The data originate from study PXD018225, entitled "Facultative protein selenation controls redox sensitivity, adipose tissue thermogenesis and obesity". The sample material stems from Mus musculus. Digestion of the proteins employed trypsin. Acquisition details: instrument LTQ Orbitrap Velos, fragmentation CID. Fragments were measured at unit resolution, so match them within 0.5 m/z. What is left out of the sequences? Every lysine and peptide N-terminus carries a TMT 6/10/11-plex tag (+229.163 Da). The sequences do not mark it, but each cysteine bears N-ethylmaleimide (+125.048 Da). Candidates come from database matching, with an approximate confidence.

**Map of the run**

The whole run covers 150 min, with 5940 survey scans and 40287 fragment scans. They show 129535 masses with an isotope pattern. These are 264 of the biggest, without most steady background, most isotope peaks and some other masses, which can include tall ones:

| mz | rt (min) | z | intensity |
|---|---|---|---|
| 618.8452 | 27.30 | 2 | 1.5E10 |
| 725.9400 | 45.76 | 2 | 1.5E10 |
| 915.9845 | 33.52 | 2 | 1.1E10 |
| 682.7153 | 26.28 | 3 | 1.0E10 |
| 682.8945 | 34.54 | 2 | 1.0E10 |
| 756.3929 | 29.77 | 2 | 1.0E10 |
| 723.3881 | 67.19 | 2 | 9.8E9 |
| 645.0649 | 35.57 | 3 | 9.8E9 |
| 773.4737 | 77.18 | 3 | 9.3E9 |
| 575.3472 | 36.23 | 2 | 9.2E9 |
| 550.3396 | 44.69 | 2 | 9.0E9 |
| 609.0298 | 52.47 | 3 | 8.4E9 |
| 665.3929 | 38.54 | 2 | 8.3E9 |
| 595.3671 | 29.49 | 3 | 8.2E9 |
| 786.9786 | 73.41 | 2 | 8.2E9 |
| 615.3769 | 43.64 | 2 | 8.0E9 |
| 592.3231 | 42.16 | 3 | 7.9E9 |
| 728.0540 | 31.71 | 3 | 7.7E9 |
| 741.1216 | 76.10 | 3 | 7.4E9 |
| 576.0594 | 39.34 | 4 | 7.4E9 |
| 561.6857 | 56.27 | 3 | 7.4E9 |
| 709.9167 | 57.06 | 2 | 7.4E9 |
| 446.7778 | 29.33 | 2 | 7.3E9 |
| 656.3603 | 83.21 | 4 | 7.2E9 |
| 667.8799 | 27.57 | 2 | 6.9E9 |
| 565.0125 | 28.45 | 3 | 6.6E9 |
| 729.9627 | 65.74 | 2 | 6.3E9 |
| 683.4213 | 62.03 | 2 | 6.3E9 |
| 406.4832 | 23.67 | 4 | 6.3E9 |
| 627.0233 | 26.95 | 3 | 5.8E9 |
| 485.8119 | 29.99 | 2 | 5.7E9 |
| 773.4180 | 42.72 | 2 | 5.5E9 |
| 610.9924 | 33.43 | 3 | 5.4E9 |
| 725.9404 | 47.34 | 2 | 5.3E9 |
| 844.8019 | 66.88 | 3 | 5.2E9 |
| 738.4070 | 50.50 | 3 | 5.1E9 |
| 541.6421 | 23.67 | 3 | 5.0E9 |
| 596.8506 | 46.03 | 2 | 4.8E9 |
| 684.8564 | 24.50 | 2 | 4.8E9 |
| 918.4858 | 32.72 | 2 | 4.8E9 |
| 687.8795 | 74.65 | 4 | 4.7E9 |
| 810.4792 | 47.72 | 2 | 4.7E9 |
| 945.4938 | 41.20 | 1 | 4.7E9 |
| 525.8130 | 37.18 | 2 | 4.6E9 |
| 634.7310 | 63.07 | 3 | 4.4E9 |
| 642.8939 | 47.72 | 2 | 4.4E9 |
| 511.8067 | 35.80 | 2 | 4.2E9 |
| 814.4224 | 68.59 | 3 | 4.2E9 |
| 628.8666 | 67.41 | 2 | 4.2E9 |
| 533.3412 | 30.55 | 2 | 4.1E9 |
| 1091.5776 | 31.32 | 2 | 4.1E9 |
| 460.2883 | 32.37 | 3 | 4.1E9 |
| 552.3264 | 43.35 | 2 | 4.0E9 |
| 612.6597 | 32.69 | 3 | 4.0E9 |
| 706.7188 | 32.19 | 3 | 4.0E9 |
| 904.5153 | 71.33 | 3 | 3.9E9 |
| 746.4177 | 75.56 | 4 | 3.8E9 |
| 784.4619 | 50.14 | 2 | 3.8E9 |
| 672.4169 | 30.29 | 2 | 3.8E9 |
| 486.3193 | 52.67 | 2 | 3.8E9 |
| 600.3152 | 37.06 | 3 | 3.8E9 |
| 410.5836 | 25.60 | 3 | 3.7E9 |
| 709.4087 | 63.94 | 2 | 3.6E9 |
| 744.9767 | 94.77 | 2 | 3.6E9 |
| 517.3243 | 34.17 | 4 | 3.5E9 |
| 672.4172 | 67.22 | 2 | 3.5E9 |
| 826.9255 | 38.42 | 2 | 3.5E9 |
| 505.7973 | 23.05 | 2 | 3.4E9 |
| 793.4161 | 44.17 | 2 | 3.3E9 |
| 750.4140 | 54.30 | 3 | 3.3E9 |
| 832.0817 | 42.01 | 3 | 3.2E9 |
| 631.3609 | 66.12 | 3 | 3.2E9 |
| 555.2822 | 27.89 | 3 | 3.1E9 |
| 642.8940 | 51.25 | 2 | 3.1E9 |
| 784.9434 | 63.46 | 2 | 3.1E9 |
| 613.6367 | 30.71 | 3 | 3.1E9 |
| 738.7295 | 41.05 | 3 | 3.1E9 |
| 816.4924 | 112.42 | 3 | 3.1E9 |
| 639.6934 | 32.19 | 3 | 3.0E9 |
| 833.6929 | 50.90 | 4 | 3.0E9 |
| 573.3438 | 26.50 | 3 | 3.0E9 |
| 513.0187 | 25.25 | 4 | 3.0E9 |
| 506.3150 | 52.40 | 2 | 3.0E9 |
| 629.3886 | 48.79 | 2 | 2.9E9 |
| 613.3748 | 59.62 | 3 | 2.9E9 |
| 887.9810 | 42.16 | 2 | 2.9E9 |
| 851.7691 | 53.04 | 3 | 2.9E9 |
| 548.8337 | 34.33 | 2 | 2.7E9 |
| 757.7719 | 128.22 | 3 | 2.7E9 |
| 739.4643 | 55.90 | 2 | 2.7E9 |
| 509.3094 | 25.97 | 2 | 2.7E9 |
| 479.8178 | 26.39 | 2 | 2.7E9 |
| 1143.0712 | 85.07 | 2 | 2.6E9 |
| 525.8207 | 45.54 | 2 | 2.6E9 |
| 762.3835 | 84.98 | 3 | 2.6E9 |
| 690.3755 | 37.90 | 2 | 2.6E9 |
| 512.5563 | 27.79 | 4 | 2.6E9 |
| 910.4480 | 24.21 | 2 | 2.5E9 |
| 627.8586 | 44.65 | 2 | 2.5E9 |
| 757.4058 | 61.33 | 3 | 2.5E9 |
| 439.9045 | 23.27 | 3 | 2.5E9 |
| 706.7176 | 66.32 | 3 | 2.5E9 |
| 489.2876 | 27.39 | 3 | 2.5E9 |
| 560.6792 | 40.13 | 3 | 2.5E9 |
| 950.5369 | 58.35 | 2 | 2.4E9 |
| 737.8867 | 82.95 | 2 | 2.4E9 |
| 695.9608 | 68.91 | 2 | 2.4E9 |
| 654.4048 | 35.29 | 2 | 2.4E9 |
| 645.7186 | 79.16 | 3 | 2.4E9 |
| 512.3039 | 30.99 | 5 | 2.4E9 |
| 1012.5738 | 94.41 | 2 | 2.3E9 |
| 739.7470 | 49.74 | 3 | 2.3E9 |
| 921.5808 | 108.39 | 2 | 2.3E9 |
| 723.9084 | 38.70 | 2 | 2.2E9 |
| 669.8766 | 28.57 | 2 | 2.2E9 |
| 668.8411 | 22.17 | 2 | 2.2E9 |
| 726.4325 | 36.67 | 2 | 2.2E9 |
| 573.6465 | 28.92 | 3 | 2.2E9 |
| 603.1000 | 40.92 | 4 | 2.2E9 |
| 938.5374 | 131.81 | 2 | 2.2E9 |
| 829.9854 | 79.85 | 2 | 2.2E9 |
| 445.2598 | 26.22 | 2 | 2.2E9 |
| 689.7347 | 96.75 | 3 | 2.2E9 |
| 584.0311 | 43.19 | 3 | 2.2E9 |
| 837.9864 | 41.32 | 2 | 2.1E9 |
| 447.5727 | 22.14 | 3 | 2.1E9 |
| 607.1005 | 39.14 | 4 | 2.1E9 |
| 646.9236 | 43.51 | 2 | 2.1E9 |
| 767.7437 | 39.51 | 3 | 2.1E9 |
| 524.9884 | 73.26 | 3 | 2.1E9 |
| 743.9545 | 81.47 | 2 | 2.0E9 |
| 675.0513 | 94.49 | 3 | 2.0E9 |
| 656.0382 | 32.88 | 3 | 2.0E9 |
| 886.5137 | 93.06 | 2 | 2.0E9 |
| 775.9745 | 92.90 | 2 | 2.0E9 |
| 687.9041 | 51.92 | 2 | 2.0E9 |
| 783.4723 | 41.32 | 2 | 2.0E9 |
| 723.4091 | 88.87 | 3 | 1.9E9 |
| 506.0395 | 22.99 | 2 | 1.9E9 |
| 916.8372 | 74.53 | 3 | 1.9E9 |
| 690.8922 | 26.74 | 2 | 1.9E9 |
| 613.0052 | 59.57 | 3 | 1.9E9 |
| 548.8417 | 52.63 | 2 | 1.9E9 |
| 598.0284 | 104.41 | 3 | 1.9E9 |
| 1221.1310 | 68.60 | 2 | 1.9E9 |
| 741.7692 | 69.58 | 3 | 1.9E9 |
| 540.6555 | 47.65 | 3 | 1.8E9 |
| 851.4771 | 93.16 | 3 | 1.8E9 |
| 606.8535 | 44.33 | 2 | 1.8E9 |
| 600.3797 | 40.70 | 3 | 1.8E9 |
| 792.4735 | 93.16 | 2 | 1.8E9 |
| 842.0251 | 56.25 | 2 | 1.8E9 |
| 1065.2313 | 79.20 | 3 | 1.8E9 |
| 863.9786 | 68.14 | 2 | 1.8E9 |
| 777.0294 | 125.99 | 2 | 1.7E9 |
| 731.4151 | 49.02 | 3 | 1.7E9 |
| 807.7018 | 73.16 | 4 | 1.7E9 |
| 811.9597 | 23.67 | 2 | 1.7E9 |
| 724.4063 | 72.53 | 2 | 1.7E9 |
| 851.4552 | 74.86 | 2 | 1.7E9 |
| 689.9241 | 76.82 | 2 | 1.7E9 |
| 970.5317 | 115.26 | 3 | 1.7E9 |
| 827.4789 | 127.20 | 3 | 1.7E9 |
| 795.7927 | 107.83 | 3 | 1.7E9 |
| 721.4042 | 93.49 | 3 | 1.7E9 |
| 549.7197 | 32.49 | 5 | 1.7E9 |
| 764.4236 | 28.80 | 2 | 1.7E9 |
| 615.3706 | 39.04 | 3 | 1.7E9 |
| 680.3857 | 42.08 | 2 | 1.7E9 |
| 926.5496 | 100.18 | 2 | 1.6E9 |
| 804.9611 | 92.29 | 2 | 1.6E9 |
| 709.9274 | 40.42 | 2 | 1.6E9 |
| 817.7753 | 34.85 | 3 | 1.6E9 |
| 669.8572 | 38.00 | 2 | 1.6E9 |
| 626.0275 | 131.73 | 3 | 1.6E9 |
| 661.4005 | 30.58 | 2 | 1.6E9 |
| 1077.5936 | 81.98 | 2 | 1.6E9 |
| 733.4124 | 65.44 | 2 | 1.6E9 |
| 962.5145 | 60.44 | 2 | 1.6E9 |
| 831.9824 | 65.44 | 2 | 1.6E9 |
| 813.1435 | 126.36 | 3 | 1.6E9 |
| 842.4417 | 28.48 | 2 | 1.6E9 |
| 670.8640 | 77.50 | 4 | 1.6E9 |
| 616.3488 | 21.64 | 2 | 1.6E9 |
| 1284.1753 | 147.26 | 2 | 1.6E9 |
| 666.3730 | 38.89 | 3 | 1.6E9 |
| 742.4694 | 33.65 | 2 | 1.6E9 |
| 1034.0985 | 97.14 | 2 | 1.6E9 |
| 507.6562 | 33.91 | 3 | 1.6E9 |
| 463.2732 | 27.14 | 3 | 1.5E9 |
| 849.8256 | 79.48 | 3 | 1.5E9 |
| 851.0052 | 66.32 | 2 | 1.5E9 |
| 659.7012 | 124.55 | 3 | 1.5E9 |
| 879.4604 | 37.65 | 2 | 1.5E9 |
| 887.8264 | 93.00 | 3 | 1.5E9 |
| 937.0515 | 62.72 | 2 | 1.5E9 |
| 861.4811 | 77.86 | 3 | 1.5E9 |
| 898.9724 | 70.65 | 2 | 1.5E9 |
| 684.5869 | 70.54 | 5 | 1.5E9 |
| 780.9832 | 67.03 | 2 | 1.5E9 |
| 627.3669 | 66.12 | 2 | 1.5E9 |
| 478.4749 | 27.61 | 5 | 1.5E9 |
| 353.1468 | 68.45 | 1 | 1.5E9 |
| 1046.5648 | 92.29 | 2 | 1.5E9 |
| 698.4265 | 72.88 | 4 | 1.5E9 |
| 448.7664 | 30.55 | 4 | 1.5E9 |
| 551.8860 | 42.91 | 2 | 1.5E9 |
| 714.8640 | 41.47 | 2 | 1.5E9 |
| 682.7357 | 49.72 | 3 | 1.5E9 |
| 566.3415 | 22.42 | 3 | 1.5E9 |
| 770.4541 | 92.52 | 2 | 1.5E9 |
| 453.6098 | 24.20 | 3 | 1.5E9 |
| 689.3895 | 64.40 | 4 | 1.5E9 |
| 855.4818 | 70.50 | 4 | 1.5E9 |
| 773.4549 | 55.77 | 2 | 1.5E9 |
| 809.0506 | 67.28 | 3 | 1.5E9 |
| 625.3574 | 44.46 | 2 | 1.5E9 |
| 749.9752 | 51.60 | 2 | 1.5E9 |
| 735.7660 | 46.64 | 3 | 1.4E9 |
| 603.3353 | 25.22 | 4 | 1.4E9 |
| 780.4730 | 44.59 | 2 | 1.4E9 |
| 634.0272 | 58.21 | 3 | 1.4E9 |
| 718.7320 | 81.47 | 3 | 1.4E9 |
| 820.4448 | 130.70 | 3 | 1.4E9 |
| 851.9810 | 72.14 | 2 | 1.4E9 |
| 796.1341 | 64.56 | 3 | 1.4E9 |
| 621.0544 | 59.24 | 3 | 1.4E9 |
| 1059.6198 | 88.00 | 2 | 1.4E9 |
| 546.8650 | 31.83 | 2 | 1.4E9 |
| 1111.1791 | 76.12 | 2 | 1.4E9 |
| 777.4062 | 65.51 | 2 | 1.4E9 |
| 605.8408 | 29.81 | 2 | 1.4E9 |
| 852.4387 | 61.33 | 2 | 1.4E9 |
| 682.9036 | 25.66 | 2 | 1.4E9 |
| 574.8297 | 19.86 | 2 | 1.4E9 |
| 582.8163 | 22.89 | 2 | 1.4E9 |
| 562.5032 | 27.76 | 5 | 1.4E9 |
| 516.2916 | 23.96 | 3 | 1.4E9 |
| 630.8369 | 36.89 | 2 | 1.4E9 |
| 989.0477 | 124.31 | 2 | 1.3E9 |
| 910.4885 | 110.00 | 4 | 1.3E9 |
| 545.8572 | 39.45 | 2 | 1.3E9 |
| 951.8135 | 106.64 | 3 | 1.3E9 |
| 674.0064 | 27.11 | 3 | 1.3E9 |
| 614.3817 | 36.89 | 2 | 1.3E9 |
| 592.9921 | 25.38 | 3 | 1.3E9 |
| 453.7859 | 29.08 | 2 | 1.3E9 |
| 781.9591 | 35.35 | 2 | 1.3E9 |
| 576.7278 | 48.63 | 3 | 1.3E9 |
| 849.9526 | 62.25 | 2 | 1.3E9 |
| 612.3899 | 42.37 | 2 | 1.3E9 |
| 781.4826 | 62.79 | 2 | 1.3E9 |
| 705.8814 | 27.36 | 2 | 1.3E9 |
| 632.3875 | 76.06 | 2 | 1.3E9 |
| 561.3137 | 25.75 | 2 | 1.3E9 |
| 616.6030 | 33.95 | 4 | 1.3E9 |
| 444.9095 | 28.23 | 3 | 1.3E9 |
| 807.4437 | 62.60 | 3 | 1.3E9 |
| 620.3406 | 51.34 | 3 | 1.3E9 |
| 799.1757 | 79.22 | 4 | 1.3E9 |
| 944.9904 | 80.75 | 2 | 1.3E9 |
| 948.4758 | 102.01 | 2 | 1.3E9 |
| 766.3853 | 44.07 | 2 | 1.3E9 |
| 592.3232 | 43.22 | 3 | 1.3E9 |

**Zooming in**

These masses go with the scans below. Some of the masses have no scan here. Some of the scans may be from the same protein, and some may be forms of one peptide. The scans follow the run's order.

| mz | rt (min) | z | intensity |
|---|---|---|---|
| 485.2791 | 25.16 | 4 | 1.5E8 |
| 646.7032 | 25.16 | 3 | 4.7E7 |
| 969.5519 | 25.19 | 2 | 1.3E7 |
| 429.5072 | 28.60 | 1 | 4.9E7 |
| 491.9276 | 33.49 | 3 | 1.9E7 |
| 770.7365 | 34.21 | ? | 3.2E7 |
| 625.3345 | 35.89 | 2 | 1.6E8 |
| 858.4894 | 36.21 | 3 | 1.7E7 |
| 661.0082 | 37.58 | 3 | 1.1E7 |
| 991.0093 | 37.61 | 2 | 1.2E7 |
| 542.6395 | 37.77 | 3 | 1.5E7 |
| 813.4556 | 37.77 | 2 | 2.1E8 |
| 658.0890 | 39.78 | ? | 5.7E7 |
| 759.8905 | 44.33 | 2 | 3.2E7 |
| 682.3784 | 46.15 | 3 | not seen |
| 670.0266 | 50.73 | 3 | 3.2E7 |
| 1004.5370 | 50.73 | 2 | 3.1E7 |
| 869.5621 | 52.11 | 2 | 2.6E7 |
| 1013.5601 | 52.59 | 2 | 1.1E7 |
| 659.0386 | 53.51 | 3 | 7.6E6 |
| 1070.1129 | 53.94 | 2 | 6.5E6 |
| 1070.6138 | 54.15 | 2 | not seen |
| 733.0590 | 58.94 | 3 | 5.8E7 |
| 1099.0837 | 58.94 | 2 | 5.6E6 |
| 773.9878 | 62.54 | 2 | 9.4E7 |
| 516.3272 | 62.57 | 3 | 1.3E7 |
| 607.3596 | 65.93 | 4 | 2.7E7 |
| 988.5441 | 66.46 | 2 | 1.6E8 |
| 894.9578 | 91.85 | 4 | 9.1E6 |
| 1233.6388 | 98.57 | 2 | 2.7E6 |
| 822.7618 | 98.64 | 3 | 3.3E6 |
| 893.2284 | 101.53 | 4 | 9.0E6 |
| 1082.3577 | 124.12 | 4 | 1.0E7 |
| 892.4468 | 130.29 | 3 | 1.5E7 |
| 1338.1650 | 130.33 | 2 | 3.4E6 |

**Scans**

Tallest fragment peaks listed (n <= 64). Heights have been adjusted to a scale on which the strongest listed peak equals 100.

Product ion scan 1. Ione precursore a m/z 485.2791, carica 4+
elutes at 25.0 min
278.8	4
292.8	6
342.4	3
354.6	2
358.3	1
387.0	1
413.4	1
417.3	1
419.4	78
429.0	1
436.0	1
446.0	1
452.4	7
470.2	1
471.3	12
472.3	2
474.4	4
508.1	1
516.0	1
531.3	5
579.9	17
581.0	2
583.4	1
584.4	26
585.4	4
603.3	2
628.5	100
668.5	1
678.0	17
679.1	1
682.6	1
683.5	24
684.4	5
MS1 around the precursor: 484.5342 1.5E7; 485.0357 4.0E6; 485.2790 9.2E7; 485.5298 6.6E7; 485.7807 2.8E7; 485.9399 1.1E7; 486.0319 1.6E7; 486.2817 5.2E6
Annotation: 531.3 y10^2+, 354.6 y10^3+, 579.9 y11^2+ +P, 628.5 y12^2+ +P, 419.4 y12^3+, 678.0 y13^2+ +V, 452.4 y13^3+, 471.3 b2 +QL, 584.4 b3 +I, 683.5 b4 +V, 472.3 b2 isotope, 684.4 b4 isotope
Putative IDs:
#1 QLIVPPHLAHGENGAR, 0.99

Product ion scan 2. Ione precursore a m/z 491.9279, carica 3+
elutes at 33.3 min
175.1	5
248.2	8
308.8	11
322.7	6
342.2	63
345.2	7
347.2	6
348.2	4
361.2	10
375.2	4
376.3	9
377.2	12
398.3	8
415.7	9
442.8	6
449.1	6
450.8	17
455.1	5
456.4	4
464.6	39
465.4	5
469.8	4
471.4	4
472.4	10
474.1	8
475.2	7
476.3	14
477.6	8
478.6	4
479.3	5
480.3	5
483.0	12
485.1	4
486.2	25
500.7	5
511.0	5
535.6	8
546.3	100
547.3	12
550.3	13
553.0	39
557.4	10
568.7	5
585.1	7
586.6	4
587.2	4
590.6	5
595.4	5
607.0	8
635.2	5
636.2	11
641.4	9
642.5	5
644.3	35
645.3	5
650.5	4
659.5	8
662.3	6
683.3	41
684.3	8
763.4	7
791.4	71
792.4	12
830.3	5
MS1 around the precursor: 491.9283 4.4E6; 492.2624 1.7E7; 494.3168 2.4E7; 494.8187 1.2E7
Annotation: 175.1 y1 +R, 375.2 y3 +IS, 546.3 y5 +GN, 683.3 y6 +H, 342.2 y6^2+, 415.7 y7^2+ +F, 557.4 y9^2+ +PW, 361.2 b1 +M, 644.3 b3 +PW, 791.4 b4 +F, 464.6 b5^2+ +H, 550.3 b7^2+ +GN, 650.5 b9^2+ +IS, 641.4 b9-H2O^2+, 486.2 precursor-H2O^3+, 547.3 y5 isotope, 645.3 b3 isotope, 684.3 y6 isotope, 792.4 b4 isotope
Putative IDs:
#1 MPWFHGNISR, 0.99

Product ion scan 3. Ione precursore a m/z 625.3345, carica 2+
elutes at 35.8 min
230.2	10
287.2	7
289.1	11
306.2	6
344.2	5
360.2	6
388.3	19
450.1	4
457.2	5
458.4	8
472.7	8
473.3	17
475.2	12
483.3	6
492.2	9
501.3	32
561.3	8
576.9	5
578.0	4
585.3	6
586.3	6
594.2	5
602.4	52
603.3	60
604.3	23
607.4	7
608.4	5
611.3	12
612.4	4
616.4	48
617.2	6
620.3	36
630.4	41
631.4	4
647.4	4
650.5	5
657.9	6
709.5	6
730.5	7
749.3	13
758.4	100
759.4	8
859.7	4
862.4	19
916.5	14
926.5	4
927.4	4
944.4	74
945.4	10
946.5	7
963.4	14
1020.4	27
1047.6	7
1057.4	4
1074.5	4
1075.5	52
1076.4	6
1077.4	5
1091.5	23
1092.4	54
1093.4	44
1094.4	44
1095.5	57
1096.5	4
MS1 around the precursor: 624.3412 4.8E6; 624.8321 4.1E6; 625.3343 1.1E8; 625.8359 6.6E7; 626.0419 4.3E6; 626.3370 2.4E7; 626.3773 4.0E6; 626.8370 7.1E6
Annotation: 306.2 y2 +MR, 492.2 y3 +W, 620.3 y4 +Q, 749.3 y5 +E, 862.4 y6 +L, 963.4 y7 +T, 287.2 b1 +G, 388.3 b2 +T, 501.3 b3 +L, 630.4 b4 +E, 758.4 b5 +Q, 944.4 b6 +W, 1075.5 b7 +M, 289.1 y2-NH3, 475.2 y3-NH3, 483.3 b3-H2O, 926.5 b6-H2O, 927.4 b6-NH3, 1057.4 b7-H2O, 360.2 a2, 473.3 a3, 730.5 a5, 916.5 a6, 1047.6 a7, 616.4 precursor-H2O^2+, 631.4 b4 isotope, 759.4 b5 isotope, 1076.4 b7 isotope
Putative IDs:
#1 GTLEQWMR, 0.99

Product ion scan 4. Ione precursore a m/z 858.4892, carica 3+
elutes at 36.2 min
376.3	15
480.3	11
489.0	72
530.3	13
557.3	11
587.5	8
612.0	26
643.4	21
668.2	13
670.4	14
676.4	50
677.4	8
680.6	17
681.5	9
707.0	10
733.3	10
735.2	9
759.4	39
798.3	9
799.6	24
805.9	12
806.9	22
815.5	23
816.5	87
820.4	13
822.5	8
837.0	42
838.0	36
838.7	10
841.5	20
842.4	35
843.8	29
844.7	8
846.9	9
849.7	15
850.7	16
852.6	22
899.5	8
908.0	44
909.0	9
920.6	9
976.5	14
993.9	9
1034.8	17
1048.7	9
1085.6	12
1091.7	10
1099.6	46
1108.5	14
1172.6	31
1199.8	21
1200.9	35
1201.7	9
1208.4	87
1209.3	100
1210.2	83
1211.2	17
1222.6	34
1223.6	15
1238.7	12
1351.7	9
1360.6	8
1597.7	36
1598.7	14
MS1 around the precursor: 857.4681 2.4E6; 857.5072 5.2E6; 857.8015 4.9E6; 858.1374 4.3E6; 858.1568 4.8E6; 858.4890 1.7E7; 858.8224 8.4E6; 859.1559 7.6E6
Annotation: 376.3 y1 +K, 976.5 y4 +NKE, 489.0 y4^2+, 1091.7 y5 +D, 1238.7 y6 +F, 1351.7 y7 +I, 676.4 y7^2+, 908.0 y11^2+, 993.9 y13^2+ +GD, 587.5 b1 +K, 759.4 b3 +GD, 1222.6 b7, 612.0 b7^2+, 668.2 b8^2+ +I, 1597.7 b10 +FD, 799.6 b10^2+, 1034.8 b12^2+ +NK, 1099.6 b13^2+ +E, 852.6 precursor-H2O^3+, 1223.6 b7 isotope, 1598.7 b10 isotope
Putative IDs:
#1 KGDFSNDIFDNKEK, 0.99

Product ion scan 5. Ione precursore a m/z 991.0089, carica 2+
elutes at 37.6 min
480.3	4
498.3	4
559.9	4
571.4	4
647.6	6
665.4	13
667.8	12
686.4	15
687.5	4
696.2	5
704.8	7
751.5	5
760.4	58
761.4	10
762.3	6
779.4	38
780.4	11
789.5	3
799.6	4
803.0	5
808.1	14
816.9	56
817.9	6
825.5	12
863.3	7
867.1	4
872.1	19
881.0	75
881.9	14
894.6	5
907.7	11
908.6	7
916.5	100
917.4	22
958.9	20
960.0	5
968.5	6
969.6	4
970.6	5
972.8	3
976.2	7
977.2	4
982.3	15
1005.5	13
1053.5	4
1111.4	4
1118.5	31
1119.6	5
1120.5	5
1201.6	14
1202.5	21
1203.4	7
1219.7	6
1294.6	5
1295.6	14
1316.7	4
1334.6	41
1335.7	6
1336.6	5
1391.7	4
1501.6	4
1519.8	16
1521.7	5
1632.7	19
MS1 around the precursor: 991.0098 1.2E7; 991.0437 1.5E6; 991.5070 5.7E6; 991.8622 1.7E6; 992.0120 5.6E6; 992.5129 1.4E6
Annotation: 863.3 y8, 1202.5 y11 +PEL, 480.3 b2 +IH, 665.4 b4 +NA, 779.4 b5 +N, 1005.5 b7 +PE, 1118.5 b8 +L, 1219.7 b9 +T, 1334.6 b10 +D, 667.8 b10^2+, 1391.7 b11 +G, 1519.8 b12 +Q, 760.4 b12^2+, 1632.7 b13 +I, 816.9 b13^2+, 881.0 b14^2+ +Q, 916.5 b15^2+ +A, 1201.6 b9-H2O, 872.1 b14-H2O^2+, 982.3 precursor-H2O^2+, 780.4 b5 isotope, 1119.6 b8 isotope, 1203.4 y11 isotope, 1335.7 b10 isotope
Putative IDs:
#1 IHNANPELTDGQIQAM, 0.99

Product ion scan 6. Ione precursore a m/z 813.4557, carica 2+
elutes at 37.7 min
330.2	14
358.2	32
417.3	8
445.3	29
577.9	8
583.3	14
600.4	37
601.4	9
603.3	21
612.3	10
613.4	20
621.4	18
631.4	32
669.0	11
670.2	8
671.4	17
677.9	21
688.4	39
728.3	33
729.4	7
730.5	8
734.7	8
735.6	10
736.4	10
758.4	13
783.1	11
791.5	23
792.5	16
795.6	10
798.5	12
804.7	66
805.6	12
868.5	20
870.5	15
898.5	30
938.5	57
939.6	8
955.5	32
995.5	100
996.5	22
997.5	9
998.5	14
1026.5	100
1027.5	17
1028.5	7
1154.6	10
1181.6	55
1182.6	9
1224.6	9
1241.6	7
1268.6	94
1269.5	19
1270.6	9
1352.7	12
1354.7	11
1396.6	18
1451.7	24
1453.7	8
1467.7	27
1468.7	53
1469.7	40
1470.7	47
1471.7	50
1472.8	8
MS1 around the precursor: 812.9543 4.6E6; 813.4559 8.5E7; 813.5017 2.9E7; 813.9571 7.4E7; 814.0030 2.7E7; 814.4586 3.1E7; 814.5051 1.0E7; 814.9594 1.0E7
Annotation: 600.4 y5, 671.4 y6 +A, 728.3 y7 +G, 938.5 y9 +PL, 995.5 y10 +G, 1181.6 y11 +W, 1268.6 y12 +S, 358.2 b1 +Q, 445.3 b2 +S, 631.4 b3 +W, 688.4 b4 +G, 898.5 b6 +PL, 955.5 b7 +G, 1026.5 b8 +A, 1224.6 b10 +PT, 1352.7 b11 +Q, 1451.7 b12 +V, 583.3 y5-NH3, 613.4 b3-H2O, 330.2 a1, 417.3 a2, 603.3 a3, 870.5 a6, 804.7 precursor-H2O^2+, 601.4 y5 isotope, 729.4 y7 isotope, 939.6 y9 isotope, 996.5 y10 isotope, 1027.5 b8 isotope, 1182.6 y11 isotope, 1269.5 y12 isotope
Putative IDs:
#1 QSWGPLGAPTQVR, 0.99

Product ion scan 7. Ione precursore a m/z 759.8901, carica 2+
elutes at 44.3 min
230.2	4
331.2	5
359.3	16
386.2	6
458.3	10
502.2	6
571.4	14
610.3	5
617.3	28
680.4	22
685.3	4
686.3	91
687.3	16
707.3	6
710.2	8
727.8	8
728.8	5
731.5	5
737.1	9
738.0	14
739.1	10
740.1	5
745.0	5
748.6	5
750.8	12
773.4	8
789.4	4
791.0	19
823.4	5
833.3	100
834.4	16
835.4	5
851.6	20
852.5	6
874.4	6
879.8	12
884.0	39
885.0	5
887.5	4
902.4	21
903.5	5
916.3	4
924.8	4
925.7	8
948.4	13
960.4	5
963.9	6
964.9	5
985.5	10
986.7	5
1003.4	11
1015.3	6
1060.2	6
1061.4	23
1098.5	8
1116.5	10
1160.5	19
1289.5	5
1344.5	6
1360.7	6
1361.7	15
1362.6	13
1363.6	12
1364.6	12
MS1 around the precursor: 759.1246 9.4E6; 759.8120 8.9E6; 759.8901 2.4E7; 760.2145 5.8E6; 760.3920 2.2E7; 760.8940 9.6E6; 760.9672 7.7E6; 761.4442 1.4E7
Annotation: 617.3 y4, 833.3 y6 +SE, 948.4 y7 +D, 1061.4 y8 +L, 1160.5 y9 +V, 359.3 b1 +E, 458.3 b2 +V, 571.4 b3 +L, 686.3 b4 +D, 773.4 b5 +S, 902.4 b6 +E, 1003.4 b7 +T, 1116.5 b8 +L, 1344.5 b9 +C, 386.2 y2-NH3, 985.5 b7-H2O, 331.2 a1, 874.4 a6, 750.8 precursor-H2O^2+, 687.3 b4 isotope, 834.4 y6 isotope, 903.5 b6 isotope, 986.7 b7-H2O isotope
Putative IDs:
#1 EVLDSETLCR, 0.99

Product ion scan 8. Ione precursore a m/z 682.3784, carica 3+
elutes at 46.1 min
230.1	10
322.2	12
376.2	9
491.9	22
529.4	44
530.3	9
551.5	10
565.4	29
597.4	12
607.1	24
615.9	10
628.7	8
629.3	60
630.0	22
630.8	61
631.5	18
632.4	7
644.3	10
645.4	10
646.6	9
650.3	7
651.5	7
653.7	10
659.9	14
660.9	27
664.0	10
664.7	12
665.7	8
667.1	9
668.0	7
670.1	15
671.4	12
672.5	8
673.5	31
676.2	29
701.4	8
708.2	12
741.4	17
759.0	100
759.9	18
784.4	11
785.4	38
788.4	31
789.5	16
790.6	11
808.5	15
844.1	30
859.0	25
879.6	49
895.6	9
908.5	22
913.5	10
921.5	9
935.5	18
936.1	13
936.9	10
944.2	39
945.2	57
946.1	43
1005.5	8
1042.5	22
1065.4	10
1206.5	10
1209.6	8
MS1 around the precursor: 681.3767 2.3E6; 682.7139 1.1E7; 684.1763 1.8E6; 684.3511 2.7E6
Annotation: 529.4 y5, 644.3 y6 +D, 788.4 y8 +SG, 630.8 y10^2+ +KD, 859.0 y13^2+ +CID, 785.4 b4, 629.3 b6^2+ +KD, 759.0 b9^2+ +SGD, 808.5 b10^2+ +V, 844.1 b11^2+ +A, 879.6 b12^2+ +A, 936.1 b13^2+ +L, 664.0 b7-H2O^2+, 530.3 y5 isotope, 789.5 y8 isotope
Putative IDs:
#1 VCIDKDSGDVAALR, 0.99

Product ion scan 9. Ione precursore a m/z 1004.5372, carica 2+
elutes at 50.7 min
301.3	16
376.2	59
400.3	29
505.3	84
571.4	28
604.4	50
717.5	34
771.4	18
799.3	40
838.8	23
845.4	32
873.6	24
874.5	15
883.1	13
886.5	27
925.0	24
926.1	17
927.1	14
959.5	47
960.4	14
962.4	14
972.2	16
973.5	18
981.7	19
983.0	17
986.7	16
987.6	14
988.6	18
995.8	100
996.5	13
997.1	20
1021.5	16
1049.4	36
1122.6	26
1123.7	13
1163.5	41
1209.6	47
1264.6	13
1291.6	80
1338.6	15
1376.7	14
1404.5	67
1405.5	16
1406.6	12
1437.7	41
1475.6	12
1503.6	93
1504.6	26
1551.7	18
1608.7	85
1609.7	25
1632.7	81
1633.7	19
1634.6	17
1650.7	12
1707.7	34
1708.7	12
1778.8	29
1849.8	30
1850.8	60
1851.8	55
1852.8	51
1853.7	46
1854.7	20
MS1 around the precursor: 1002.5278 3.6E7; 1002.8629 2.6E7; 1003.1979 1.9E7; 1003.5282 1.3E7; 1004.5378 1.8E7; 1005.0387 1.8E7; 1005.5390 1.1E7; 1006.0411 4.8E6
Annotation: 376.2 y1 +K, 505.3 y2 +E, 604.4 y3 +V, 717.5 y4 +L, 845.4 y5 +Q, 959.5 y6 +N, 1122.6 y7 +Y, 1209.6 y8 +S, 1437.7 y9 +C, 1551.7 y10 +N, 1608.7 y11 +G, 1707.7 y12 +V, 301.3 b1 +A, 400.3 b2 +V, 571.4 b4 +GN, 799.3 b5 +C, 886.5 b6 +S, 1049.4 b7 +Y, 1163.5 b8 +N, 1291.6 b9 +Q, 1404.5 b10 +L, 1503.6 b11 +V, 1632.7 b12 +E, 771.4 a5, 1475.6 a11, 995.8 precursor-H2O^2+, 996.5 precursor-NH3^2+, 960.4 y6 isotope, 1123.7 y7 isotope, 1405.5 b10 isotope, 1504.6 b11 isotope, 1609.7 y11 isotope, 1633.7 b12 isotope, 1708.7 y12 isotope
Putative IDs:
#1 AVGNCSYNQLVEK, 0.99

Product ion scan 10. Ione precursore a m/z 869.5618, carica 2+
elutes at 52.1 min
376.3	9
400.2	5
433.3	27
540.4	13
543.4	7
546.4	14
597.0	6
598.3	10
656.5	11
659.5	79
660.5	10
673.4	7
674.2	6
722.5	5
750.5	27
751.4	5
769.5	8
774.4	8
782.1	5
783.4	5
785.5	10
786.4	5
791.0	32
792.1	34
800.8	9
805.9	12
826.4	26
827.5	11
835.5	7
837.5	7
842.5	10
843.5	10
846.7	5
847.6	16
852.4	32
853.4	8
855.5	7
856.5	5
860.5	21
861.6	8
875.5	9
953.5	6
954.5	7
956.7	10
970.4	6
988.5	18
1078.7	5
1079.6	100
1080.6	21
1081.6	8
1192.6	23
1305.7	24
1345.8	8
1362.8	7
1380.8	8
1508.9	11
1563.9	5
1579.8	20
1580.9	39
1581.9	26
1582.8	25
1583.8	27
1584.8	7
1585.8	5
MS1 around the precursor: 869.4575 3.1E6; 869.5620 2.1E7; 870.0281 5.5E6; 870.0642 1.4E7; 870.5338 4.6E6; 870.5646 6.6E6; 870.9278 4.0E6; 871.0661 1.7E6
Annotation: 376.3 y1 +K, 433.3 y2 +G, 546.4 y3 +I, 659.5 y4 +I, 774.4 y5 +D, 875.5 y6 +T, 988.5 y7 +I, 750.5 b2 +YK, 1079.6 b5 +ITD, 540.4 b5^2+, 1192.6 b6 +I, 597.0 b6^2+, 1305.7 b7 +I, 1362.8 b8 +G, 970.4 y7-H2O, 846.7 b3-NH3, 722.5 a2, 835.5 a3, 860.5 precursor-H2O^2+, 660.5 y4 isotope, 751.4 b2 isotope, 1080.6 b5 isotope
Putative IDs:
#1 YKITDIIGK, 0.99

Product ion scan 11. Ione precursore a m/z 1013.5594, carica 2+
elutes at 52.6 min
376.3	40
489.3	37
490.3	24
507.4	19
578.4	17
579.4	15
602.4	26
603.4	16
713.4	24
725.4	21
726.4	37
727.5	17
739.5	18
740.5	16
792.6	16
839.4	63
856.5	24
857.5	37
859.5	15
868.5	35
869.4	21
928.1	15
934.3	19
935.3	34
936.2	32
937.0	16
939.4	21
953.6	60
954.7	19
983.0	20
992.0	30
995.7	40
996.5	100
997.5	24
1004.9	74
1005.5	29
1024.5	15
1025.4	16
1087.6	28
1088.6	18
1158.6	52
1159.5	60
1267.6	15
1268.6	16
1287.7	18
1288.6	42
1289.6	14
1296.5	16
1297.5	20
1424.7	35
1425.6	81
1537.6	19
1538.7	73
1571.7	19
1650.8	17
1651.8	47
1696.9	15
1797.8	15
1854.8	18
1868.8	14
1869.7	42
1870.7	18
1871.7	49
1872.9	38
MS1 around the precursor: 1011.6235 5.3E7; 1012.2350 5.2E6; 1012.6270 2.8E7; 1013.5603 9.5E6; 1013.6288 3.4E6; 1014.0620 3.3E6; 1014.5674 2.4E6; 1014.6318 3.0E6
Annotation: 376.3 y1 +K, 859.5 y5, 1087.6 y6 +C, 1158.6 y7 +A, 1287.7 y8 +E, 1424.7 y9 +H, 739.5 b5, 868.5 b6 +E, 939.4 b7 +A, 1296.5 b9 +CE, 1650.8 b12 +QLL, 1268.6 a9, 489.3 b3 or y2, 602.4 b4 or y3, 1537.6 b11 or y10, 1004.9 precursor-H2O^2+, 1005.5 precursor-NH3^2+, 869.4 b6 isotope, 1088.6 y6 isotope
Putative IDs:
#1 TGTLHEACEQLLK, 0.99

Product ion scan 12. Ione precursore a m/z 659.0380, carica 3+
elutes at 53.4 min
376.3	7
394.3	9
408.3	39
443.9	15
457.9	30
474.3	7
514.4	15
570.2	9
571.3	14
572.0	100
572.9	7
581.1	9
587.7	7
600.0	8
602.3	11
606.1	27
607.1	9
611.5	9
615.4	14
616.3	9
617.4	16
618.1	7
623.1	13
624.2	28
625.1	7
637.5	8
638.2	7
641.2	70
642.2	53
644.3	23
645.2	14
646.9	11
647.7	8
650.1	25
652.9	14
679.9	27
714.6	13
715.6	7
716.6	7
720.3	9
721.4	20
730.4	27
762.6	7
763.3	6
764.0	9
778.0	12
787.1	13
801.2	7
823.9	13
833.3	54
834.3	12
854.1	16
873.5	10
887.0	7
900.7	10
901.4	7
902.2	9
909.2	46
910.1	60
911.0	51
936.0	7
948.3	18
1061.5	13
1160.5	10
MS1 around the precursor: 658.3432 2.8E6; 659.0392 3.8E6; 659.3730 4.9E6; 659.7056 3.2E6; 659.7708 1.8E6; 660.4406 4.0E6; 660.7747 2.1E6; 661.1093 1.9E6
Compared with scan 7, the neutral mass is about 456.33 Da heavier. Shared peaks include scan 7's y4, y6, y7, y8 and y9.
Annotation: 617.4 y4, 833.3 y6 +SE, 948.3 y7 +D, 1061.5 y8 +L, 1160.5 y9 +V, 581.1 y9^2+, 823.9 y11^2+ +KE, 457.9 b4^2+, 514.4 b5^2+ +L, 572.0 b6^2+ +D, 615.4 b7^2+ +S, 679.9 b8^2+ +E, 730.4 b9^2+ +T, 787.1 b10^2+ +L, 721.4 b9-H2O^2+, 778.0 b10-H2O^2+, 408.3 b3^2+ or y6-H2O^2+, 834.3 y6 isotope
Putative IDs:
#1 VKEVLDSETLCR, 0.99

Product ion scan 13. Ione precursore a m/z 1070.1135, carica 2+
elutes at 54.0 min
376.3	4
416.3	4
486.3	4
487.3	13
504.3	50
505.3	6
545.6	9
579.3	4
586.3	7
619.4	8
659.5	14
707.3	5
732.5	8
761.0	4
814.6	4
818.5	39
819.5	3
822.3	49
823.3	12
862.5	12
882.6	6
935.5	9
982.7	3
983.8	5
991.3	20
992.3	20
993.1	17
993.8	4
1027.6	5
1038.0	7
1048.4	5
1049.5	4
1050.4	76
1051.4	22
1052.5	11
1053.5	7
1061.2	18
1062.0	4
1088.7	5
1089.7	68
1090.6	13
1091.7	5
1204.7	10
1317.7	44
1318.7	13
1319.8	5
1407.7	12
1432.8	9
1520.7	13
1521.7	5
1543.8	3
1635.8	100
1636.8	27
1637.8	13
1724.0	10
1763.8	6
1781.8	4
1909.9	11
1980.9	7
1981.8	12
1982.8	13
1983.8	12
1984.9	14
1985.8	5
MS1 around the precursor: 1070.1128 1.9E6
Annotation: 376.3 y1 +K, 504.3 y2 +Q, 619.4 y3 +D, 732.5 y4 +I, 1089.7 y5 +K, 545.6 y5^2+, 1204.7 y6 +D, 1317.7 y7 +L, 659.5 y7^2+, 1432.8 y8 +D, 1724.0 y10 +YQ, 862.5 y10^2+, 416.3 b1 +W, 579.3 b2 +Y, 707.3 b3 +Q, 822.3 b4 +D, 935.5 b5 +L, 1050.4 b6 +D, 1407.7 b7 +K, 1520.7 b8 +I, 761.0 b8^2+, 1635.8 b9 +D, 818.5 b9^2+, 1763.8 b10 +Q, 486.3 y2-H2O, 487.3 y2-NH3, 1543.8 y9-NH3, 1061.2 precursor-H2O^2+, 505.3 y2 isotope, 823.3 b4 isotope, 1051.4 b6 isotope, 1090.6 y5 isotope, 1318.7 y7 isotope, 1521.7 b8 isotope, 1636.8 b9 isotope
Putative IDs:
#1 WYQDLDKIDQK, 0.99

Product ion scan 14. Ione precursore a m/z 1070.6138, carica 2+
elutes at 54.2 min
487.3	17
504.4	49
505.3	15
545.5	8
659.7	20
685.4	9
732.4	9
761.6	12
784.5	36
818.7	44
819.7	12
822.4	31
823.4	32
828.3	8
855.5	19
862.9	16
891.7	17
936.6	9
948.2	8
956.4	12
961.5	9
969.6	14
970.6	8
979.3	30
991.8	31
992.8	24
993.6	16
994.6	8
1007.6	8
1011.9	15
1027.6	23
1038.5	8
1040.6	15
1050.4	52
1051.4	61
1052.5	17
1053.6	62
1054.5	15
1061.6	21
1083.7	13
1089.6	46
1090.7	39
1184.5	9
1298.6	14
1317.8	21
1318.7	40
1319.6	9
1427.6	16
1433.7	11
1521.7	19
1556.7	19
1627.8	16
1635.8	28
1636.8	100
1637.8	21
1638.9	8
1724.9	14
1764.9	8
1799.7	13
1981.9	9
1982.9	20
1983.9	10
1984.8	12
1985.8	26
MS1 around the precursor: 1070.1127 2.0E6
Relative to scan 13, this peptide measures about 1.00 Da heavier. Recurring here: scan 13's y2, y4, y5, y5^2+, y7, y7^2+ and y10^2+.
Annotation: 504.4 y2 +QK, 732.4 y4 +ID, 1089.6 y5 +K, 545.5 y5^2+, 1317.8 y7 +LD, 659.7 y7^2+, 1724.9 y10 +YQ[Deamidated]D, 862.9 y10^2+, 823.4 b4, 1051.4 b6 +LD, 1521.7 b8 +KI, 1636.8 b9 +D, 1764.9 b10 +Q, 487.3 y2-NH3, 1061.6 precursor-H2O^2+, 505.3 y2 isotope, 1052.5 b6 isotope, 1090.7 y5 isotope, 1637.8 b9 isotope
Putative IDs:
#1 WYQ[Deamidated]DLDKIDQK, 0.75
#2 WYQDLDKIDQK selected as M+1, 0.15

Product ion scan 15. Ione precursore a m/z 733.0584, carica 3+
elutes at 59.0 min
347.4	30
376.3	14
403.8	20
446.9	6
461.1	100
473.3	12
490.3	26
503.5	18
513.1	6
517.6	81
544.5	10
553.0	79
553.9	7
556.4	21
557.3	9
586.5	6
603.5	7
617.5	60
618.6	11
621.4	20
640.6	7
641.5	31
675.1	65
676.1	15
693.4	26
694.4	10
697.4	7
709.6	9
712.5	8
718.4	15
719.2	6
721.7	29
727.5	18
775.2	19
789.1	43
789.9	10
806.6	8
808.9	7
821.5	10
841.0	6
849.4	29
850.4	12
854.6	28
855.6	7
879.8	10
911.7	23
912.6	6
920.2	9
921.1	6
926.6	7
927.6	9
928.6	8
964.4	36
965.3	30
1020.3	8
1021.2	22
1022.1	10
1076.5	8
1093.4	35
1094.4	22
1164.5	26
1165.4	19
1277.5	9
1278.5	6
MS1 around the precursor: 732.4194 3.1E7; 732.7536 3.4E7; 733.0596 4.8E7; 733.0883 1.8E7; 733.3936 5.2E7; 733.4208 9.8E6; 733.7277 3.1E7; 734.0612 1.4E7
Annotation: 376.3 y1 +K, 490.3 y2 +N, 621.4 y3 +M, 849.4 y4 +C, 964.4 y5 +D, 1093.4 y6 +E, 1164.5 y7 +A, 1277.5 y8 +L, 821.5 y11^2+ +HLN, 556.4 b3 +QVV, 693.4 b4 +H, 347.4 b4^2+, 806.6 b5 +L, 403.8 b5^2+, 461.1 b6^2+ +N, 517.6 b7^2+ +L, 553.0 b8^2+ +A, 617.5 b9^2+ +E, 675.1 b10^2+ +D, 789.1 b11^2+ +C, 854.6 b12^2+ +M, 473.3 y2-NH3, 1076.5 y6-NH3, 911.7 b13^2+ or y13-H2O^2+, 557.3 b3 isotope, 694.4 b4 isotope, 850.4 y4 isotope, 1094.4 y6 isotope, 1165.4 y7 isotope, 1278.5 y8 isotope
Putative IDs:
#1 QVVHLNLAEDCMNK, 0.99

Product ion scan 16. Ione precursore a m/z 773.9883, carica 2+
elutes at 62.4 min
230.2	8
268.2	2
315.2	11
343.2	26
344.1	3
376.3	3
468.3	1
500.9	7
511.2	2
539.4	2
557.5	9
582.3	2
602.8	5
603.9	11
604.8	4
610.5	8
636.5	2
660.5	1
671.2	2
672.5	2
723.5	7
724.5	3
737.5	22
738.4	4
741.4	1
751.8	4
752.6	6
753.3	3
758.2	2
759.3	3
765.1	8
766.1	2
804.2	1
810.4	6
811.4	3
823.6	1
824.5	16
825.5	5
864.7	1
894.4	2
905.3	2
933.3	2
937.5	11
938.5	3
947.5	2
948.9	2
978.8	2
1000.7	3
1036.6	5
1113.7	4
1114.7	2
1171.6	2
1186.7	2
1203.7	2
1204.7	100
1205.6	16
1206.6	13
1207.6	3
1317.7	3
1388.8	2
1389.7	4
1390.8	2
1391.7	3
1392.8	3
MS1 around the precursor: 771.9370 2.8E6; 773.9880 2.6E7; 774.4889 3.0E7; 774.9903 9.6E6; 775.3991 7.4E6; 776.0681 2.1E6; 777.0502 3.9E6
Annotation: 376.3 y1 +K, 737.5 y4 +PTY, 824.5 y5 +S, 937.5 y6 +L, 1036.6 y7 +V, 1204.7 y9 +PA, 602.8 y9^2+, 343.2 b1 +I, 511.2 b3 +PA, 610.5 b4 +V, 723.5 b5 +L, 810.4 b6 +S, 1171.6 b9 +PTY, 1186.7 y9-H2O, 315.2 a1, 765.1 precursor-H2O^2+, 724.5 b5 isotope, 738.4 y4 isotope, 811.4 b6 isotope, 825.5 y5 isotope, 938.5 y6 isotope, 1205.6 y9 isotope
Putative IDs:
#1 IPAVLSPTYK, 0.99

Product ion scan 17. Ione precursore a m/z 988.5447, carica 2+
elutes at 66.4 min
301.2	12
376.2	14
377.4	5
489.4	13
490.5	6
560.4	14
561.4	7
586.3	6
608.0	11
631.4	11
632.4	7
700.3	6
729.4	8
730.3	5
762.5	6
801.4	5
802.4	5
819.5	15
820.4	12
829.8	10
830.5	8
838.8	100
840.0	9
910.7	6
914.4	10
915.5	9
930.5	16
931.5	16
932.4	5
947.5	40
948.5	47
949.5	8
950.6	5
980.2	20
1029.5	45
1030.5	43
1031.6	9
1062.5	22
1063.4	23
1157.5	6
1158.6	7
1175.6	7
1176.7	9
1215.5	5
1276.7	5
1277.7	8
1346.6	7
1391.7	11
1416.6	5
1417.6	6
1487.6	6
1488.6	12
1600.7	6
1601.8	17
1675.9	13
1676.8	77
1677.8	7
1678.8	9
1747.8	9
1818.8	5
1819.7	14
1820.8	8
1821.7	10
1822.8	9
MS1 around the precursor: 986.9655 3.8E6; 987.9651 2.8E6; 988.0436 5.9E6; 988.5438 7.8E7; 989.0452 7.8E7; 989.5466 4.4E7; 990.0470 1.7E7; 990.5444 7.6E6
Annotation: 376.2 y1 +K, 489.4 y2 +L, 560.4 y3 +A, 631.4 y4 +A, 762.5 y5 +M, 819.5 y6 +G, 947.5 y7 +Q, 1062.5 y8 +D, 1175.6 y9 +I, 1276.7 y10 +T, 1675.9 y14, 838.8 y14^2+, 301.2 b1 +A, 586.3 b4 +PGM, 700.3 b5 +N, 914.4 b7 +TI, 1029.5 b8 +D, 1157.5 b9 +Q, 1416.6 b12 +GMA, 1487.6 b13 +A, 1600.7 b14 +L, 802.4 y6-NH3, 930.5 y7-NH3, 1158.6 y9-NH3, 377.4 y1 isotope
Putative IDs:
#1 APGMNTIDQGMAALK, 0.99

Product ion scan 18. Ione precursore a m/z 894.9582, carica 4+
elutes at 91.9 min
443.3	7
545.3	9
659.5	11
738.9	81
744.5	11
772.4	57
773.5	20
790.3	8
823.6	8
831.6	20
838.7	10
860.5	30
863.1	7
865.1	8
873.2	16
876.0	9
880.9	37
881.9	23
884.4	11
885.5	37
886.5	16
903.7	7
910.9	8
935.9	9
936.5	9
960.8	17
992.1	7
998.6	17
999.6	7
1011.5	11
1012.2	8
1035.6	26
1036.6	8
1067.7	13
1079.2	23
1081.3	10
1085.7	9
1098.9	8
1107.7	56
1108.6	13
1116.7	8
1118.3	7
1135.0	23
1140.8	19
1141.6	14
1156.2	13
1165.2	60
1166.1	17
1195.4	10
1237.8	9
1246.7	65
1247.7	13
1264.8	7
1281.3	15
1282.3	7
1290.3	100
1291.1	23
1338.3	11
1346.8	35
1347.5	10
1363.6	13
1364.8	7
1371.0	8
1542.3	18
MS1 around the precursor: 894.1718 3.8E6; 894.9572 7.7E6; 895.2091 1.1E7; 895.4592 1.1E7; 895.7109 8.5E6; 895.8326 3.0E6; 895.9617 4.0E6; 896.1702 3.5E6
Annotation: 992.1 y13^2+, 1035.6 y14^2+ +S, 1107.7 y16^2+ +GS, 738.9 y16^3+, 1165.2 y17^2+ +D, 1246.7 y18^2+ +Y, 831.6 y18^3+, 1290.3 y19^2+ +S, 1346.8 y20^2+ +L, 935.9 y21^3+ +L, 545.3 b3 +LSD, 659.5 b5 +GG, 772.4 b6 +L, 885.5 b7 +L, 443.3 b7^2+, 998.6 b8 +L, 1085.7 b9 +S, 1363.6 b11 +YD, 1371.0 b21^2+, 1542.3 b24^2+ +EVD, 1135.0 b26^3+ +RY, 1156.2 y17-H2O^2+, 1237.8 y18-H2O^2+, 1281.3 y19-H2O^2+, 1067.7 b9-H2O, 744.5 a6, 1079.2 y15^2+ or y26^3+, 773.5 b6 isotope, 886.5 b7 isotope, 999.6 b8 isotope, 1364.8 b11 isotope
Putative IDs:
#1 LSDGGLLLSYDGSSYTTYMKEEVDRYR, 0.99

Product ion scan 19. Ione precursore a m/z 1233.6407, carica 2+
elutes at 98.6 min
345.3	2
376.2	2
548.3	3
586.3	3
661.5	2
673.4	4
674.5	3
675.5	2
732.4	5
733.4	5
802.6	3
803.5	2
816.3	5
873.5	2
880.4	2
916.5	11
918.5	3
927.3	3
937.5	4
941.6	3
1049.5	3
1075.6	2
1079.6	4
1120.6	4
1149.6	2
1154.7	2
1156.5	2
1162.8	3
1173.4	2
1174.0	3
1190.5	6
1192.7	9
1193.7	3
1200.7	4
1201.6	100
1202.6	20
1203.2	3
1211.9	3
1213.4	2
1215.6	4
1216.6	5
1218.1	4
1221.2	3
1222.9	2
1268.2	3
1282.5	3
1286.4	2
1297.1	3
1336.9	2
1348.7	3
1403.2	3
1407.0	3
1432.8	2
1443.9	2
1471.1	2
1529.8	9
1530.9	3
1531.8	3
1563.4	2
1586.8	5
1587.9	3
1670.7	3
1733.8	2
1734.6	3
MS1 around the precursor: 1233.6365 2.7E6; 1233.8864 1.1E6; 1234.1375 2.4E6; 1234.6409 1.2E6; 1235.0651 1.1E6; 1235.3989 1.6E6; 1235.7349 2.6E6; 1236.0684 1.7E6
Annotation: 376.2 y1 +K, 548.3 y3 +GD, 661.5 y4 +L, 732.4 y5 +A, 918.5 y6 +W, 1049.5 y7 +M, 1120.6 y8 +A, 1432.8 y11 +PSQ, 1529.8 y12 +P, 1586.8 y13 +G, 1733.8 y14 +M[Oxidation], 345.3 b1 +N[Deamidated], 586.3 b4 +GIA, 733.4 b5 +F, 880.4 b6 +M[Oxidation], 937.5 b7 +G, 1734.6 b14, 1200.7 b10-H2O, 1201.6 b10-NH3, 1202.6 b10-NH3 isotope, 1530.9 y12 isotope, 1587.9 y13 isotope
Putative IDs:
#1 N[Deamidated]GIAFM[Oxidation]GPPSQAMWALGDK, 0.95

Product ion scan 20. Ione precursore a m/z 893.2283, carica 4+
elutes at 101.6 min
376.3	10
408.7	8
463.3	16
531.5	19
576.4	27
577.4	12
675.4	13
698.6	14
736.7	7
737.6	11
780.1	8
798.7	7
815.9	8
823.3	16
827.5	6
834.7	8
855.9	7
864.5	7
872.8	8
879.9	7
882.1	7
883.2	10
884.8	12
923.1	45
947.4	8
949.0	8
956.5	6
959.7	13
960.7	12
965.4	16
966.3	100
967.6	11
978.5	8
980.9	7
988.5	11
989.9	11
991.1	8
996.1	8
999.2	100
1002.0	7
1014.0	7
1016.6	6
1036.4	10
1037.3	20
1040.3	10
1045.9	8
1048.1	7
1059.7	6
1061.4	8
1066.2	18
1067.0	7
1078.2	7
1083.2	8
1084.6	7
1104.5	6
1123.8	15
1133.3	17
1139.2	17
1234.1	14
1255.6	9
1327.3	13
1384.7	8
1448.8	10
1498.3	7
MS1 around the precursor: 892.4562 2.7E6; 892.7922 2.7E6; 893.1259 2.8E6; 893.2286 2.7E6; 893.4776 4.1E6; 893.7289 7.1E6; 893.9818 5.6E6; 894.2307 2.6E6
Annotation: 376.3 y1 +K, 463.3 y2 +S, 576.4 y3 +L, 675.4 y4 +V, 408.7 b3^2+ +LKD, 1061.4 b5 +MD, 531.5 b5^2+, 883.2 b11^2+, 989.9 b13^2+ +RG, 698.6 b14^3+ +D, 1234.1 b17^2+ +DEE, 884.8 b18^3+ +W, 923.1 b19^3+ +N, 966.3 b20^3+ +E, 999.2 b21^3+ +V, 577.4 y3 isotope
Putative IDs:
#1 LKDMDLSQYVIRGDDEEWNEVLSK, 0.99

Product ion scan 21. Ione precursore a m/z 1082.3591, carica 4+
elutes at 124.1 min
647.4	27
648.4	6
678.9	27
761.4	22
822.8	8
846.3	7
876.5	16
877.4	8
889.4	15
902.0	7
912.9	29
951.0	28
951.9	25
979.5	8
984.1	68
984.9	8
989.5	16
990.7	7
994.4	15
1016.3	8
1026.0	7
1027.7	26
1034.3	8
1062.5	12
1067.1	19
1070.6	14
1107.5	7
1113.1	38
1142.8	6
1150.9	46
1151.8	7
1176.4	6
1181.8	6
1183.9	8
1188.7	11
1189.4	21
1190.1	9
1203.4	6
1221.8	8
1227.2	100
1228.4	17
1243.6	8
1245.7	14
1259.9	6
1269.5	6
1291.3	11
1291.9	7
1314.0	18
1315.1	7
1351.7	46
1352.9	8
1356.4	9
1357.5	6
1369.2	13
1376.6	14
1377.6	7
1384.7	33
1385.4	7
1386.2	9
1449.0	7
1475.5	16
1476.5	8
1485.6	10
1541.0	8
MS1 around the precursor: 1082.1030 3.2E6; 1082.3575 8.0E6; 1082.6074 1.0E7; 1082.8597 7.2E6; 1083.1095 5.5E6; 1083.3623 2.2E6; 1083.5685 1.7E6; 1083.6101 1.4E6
Annotation: 647.4 y5, 761.4 y6 +N, 876.5 y7 +D, 989.5 y8 +L, 1245.7 y10 +QQ, 1376.6 y11 +M, 1485.6 y24^2+, 1067.1 y26^3+ +ND, 678.9 b8^2+, 889.4 b18^3+, 1369.2 b19^2+ +A, 912.9 b19^3+, 951.0 b20^3+ +N, 1475.5 b21^2+ +V, 984.1 b21^3+, 1541.0 b22^2+ +M, 1027.7 b22^3+, 1070.6 b23^3+ +Q, 1113.1 b24^3+ +Q, 1150.9 b25^3+ +L, 1227.2 b27^3+ +DN, 1314.0 b29^3+ +PY, 1351.7 b30^3+ +I, 1384.7 b31^3+ +V, 648.4 y5 isotope, 877.4 y7 isotope, 1377.6 y11 isotope
Putative IDs:
#1 ILKNEANDPALKDELLAEANVMQQLDNPYIVR selected as M+1, 0.95

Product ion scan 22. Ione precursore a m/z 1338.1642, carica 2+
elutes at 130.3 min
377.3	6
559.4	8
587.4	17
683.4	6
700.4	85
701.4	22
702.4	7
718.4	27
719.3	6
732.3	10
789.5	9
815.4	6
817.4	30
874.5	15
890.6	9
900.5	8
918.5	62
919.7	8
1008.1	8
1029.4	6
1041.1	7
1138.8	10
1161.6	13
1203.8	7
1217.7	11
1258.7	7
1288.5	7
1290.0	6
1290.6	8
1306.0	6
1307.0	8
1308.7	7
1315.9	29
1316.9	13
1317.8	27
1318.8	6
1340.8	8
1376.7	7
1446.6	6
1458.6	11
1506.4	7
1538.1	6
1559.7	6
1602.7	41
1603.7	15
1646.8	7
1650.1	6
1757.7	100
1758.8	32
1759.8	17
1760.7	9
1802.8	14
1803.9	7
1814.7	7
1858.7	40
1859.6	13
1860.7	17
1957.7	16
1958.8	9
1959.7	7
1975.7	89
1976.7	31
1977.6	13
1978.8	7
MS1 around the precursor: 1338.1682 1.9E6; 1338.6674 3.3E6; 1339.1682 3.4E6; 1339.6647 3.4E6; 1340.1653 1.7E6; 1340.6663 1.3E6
Annotation: 587.4 y5, 700.4 y6 +L, 815.4 y7 +D, 1029.4 y9 +TI, 1458.6 y12 +CSN, 1559.7 y13 +T, 1757.7 y15 +PT, 1858.7 y16 +T, 1957.7 y17 +V, 377.3 b1 +F, 718.4 b3 +IC, 817.4 b4 +V, 918.5 b5 +T, 1217.7 b8 +PTT, 1646.8 b11 +CSN, 1860.7 b13 +TI, 1975.7 b14 +D, 683.4 y6-NH3, 900.5 b5-H2O, 789.5 a4, 890.6 a5, 701.4 y6 isotope, 719.3 b3 isotope, 1758.8 y15 isotope, 1859.6 y16 isotope, 1958.8 y17 isotope, 1976.7 b14 isotope
Putative IDs:
#1 FICVTPTTCSNTIDLPMSPR, 0.99

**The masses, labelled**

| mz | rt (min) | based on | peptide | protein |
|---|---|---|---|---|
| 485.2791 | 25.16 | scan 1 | QLIVPPHLAHGENGAR | Fkbp10 |
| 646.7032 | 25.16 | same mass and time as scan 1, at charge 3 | QLIVPPHLAHGENGAR | Fkbp10 |
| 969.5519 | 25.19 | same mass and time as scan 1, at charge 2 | QLIVPPHLAHGENGAR | Fkbp10 |
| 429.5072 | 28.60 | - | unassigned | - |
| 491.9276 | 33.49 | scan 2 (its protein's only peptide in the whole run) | MPWFHGNISR | Syk (rests on one peptide) |
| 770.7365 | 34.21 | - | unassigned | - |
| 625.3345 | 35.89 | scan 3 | GTLEQWMR | Eif2ak2 |
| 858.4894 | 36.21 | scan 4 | KGDFSNDIFDNKEK | Eif2ak2 |
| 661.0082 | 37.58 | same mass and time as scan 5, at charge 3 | IHNANPELTDGQIQAM | Acaca |
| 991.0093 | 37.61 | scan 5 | IHNANPELTDGQIQAM | Acaca |
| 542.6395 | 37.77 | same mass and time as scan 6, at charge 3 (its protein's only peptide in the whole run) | QSWGPLGAPTQVR | Ccdc22 (rests on one peptide) |
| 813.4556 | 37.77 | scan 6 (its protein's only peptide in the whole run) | QSWGPLGAPTQVR | Ccdc22 (rests on one peptide) |
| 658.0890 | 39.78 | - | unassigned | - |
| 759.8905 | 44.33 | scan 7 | EVLDSETLCR | Stk11 |
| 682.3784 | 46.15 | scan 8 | VCIDKDSGDVAALR | Stat3 |
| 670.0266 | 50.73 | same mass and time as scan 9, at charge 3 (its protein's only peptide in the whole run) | AVGNCSYNQLVEK | Mindy2 (rests on one peptide) |
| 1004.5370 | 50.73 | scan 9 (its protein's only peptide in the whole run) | AVGNCSYNQLVEK | Mindy2 (rests on one peptide) |
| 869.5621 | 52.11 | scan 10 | YKITDIIGK | Acaca |
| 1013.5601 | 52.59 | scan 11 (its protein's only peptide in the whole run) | TGTLHEACEQLLK | Cog3 (rests on one peptide) |
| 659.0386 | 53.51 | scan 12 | VKEVLDSETLCR | Stk11 |
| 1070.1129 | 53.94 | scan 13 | WYQDLDKIDQK | Pcyox1l |
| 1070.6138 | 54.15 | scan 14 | WYQ[Deamidated]DLDKIDQK (uncertain) | Pcyox1l |
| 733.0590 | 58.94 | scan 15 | QVVHLNLAEDCMNK | Stxbp3 |
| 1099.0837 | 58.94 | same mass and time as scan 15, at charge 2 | QVVHLNLAEDCMNK | Stxbp3 |
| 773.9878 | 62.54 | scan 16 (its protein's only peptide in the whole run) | IPAVLSPTYK | Gramd1b (rests on one peptide) |
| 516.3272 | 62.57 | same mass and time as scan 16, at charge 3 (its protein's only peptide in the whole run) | IPAVLSPTYK | Gramd1b (rests on one peptide) |
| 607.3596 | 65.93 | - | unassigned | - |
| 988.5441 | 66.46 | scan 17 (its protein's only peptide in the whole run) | APGMNTIDQGMAALK | Ythdf2 (rests on one peptide) |
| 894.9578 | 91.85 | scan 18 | LSDGGLLLSYDGSSYTTYMKEEVDRYR | Acaca |
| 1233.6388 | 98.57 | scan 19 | N[Deamidated]GIAFM[Oxidation]GPPSQAMWALGDK | Acaca |
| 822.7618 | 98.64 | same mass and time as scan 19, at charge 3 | N[Deamidated]GIAFM[Oxidation]GPPSQAMWALGDK | Acaca |
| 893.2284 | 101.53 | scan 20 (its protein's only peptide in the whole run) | LKDMDLSQYVIRGDDEEWNEVLSK | Nat10 (rests on one peptide) |
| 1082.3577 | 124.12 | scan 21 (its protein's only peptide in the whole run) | ILKNEANDPALKDELLAEANVMQQLDNPYIVR selected as M+1 | Syk (rests on one peptide) |
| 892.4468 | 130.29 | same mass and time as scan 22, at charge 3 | FICVTPTTCSNTIDLPMSPR | Stat3 |
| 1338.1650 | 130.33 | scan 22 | FICVTPTTCSNTIDLPMSPR | Stat3 |

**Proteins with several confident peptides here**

- Scans 2 and 21: 2 peptides of Tyrosine-protein kinase SYK (Syk, P48025). These scans cover residues 165-174 and 397-428 of its 629 residues.
- Scans 3 and 4: 2 peptides of Interferon-induced, double-stranded RNA-activated protein kinase (Eif2ak2, Q03963). These scans cover residues 334-341 and 463-476 of its 515 residues.
- Scans 5, 10, 18 and 19: 4 peptides of Acetyl-CoA carboxylase 1 (Acaca, Q5SWU9). These scans cover residues 224-242, 708-734, 1779-1787 and 2231-2246 of its 2345 residues.
- Scans 7 and 12: 2 peptides of Serine/threonine-protein kinase STK11 (Stk11, Q9WTK7). These scans cover residues 63-74 of its 436 residues.
- Scans 8 and 22: 2 peptides of Signal transducer and activator of transcription 3 (Stat3, P42227). These scans cover residues 366-379 and 710-729 of its 770 residues.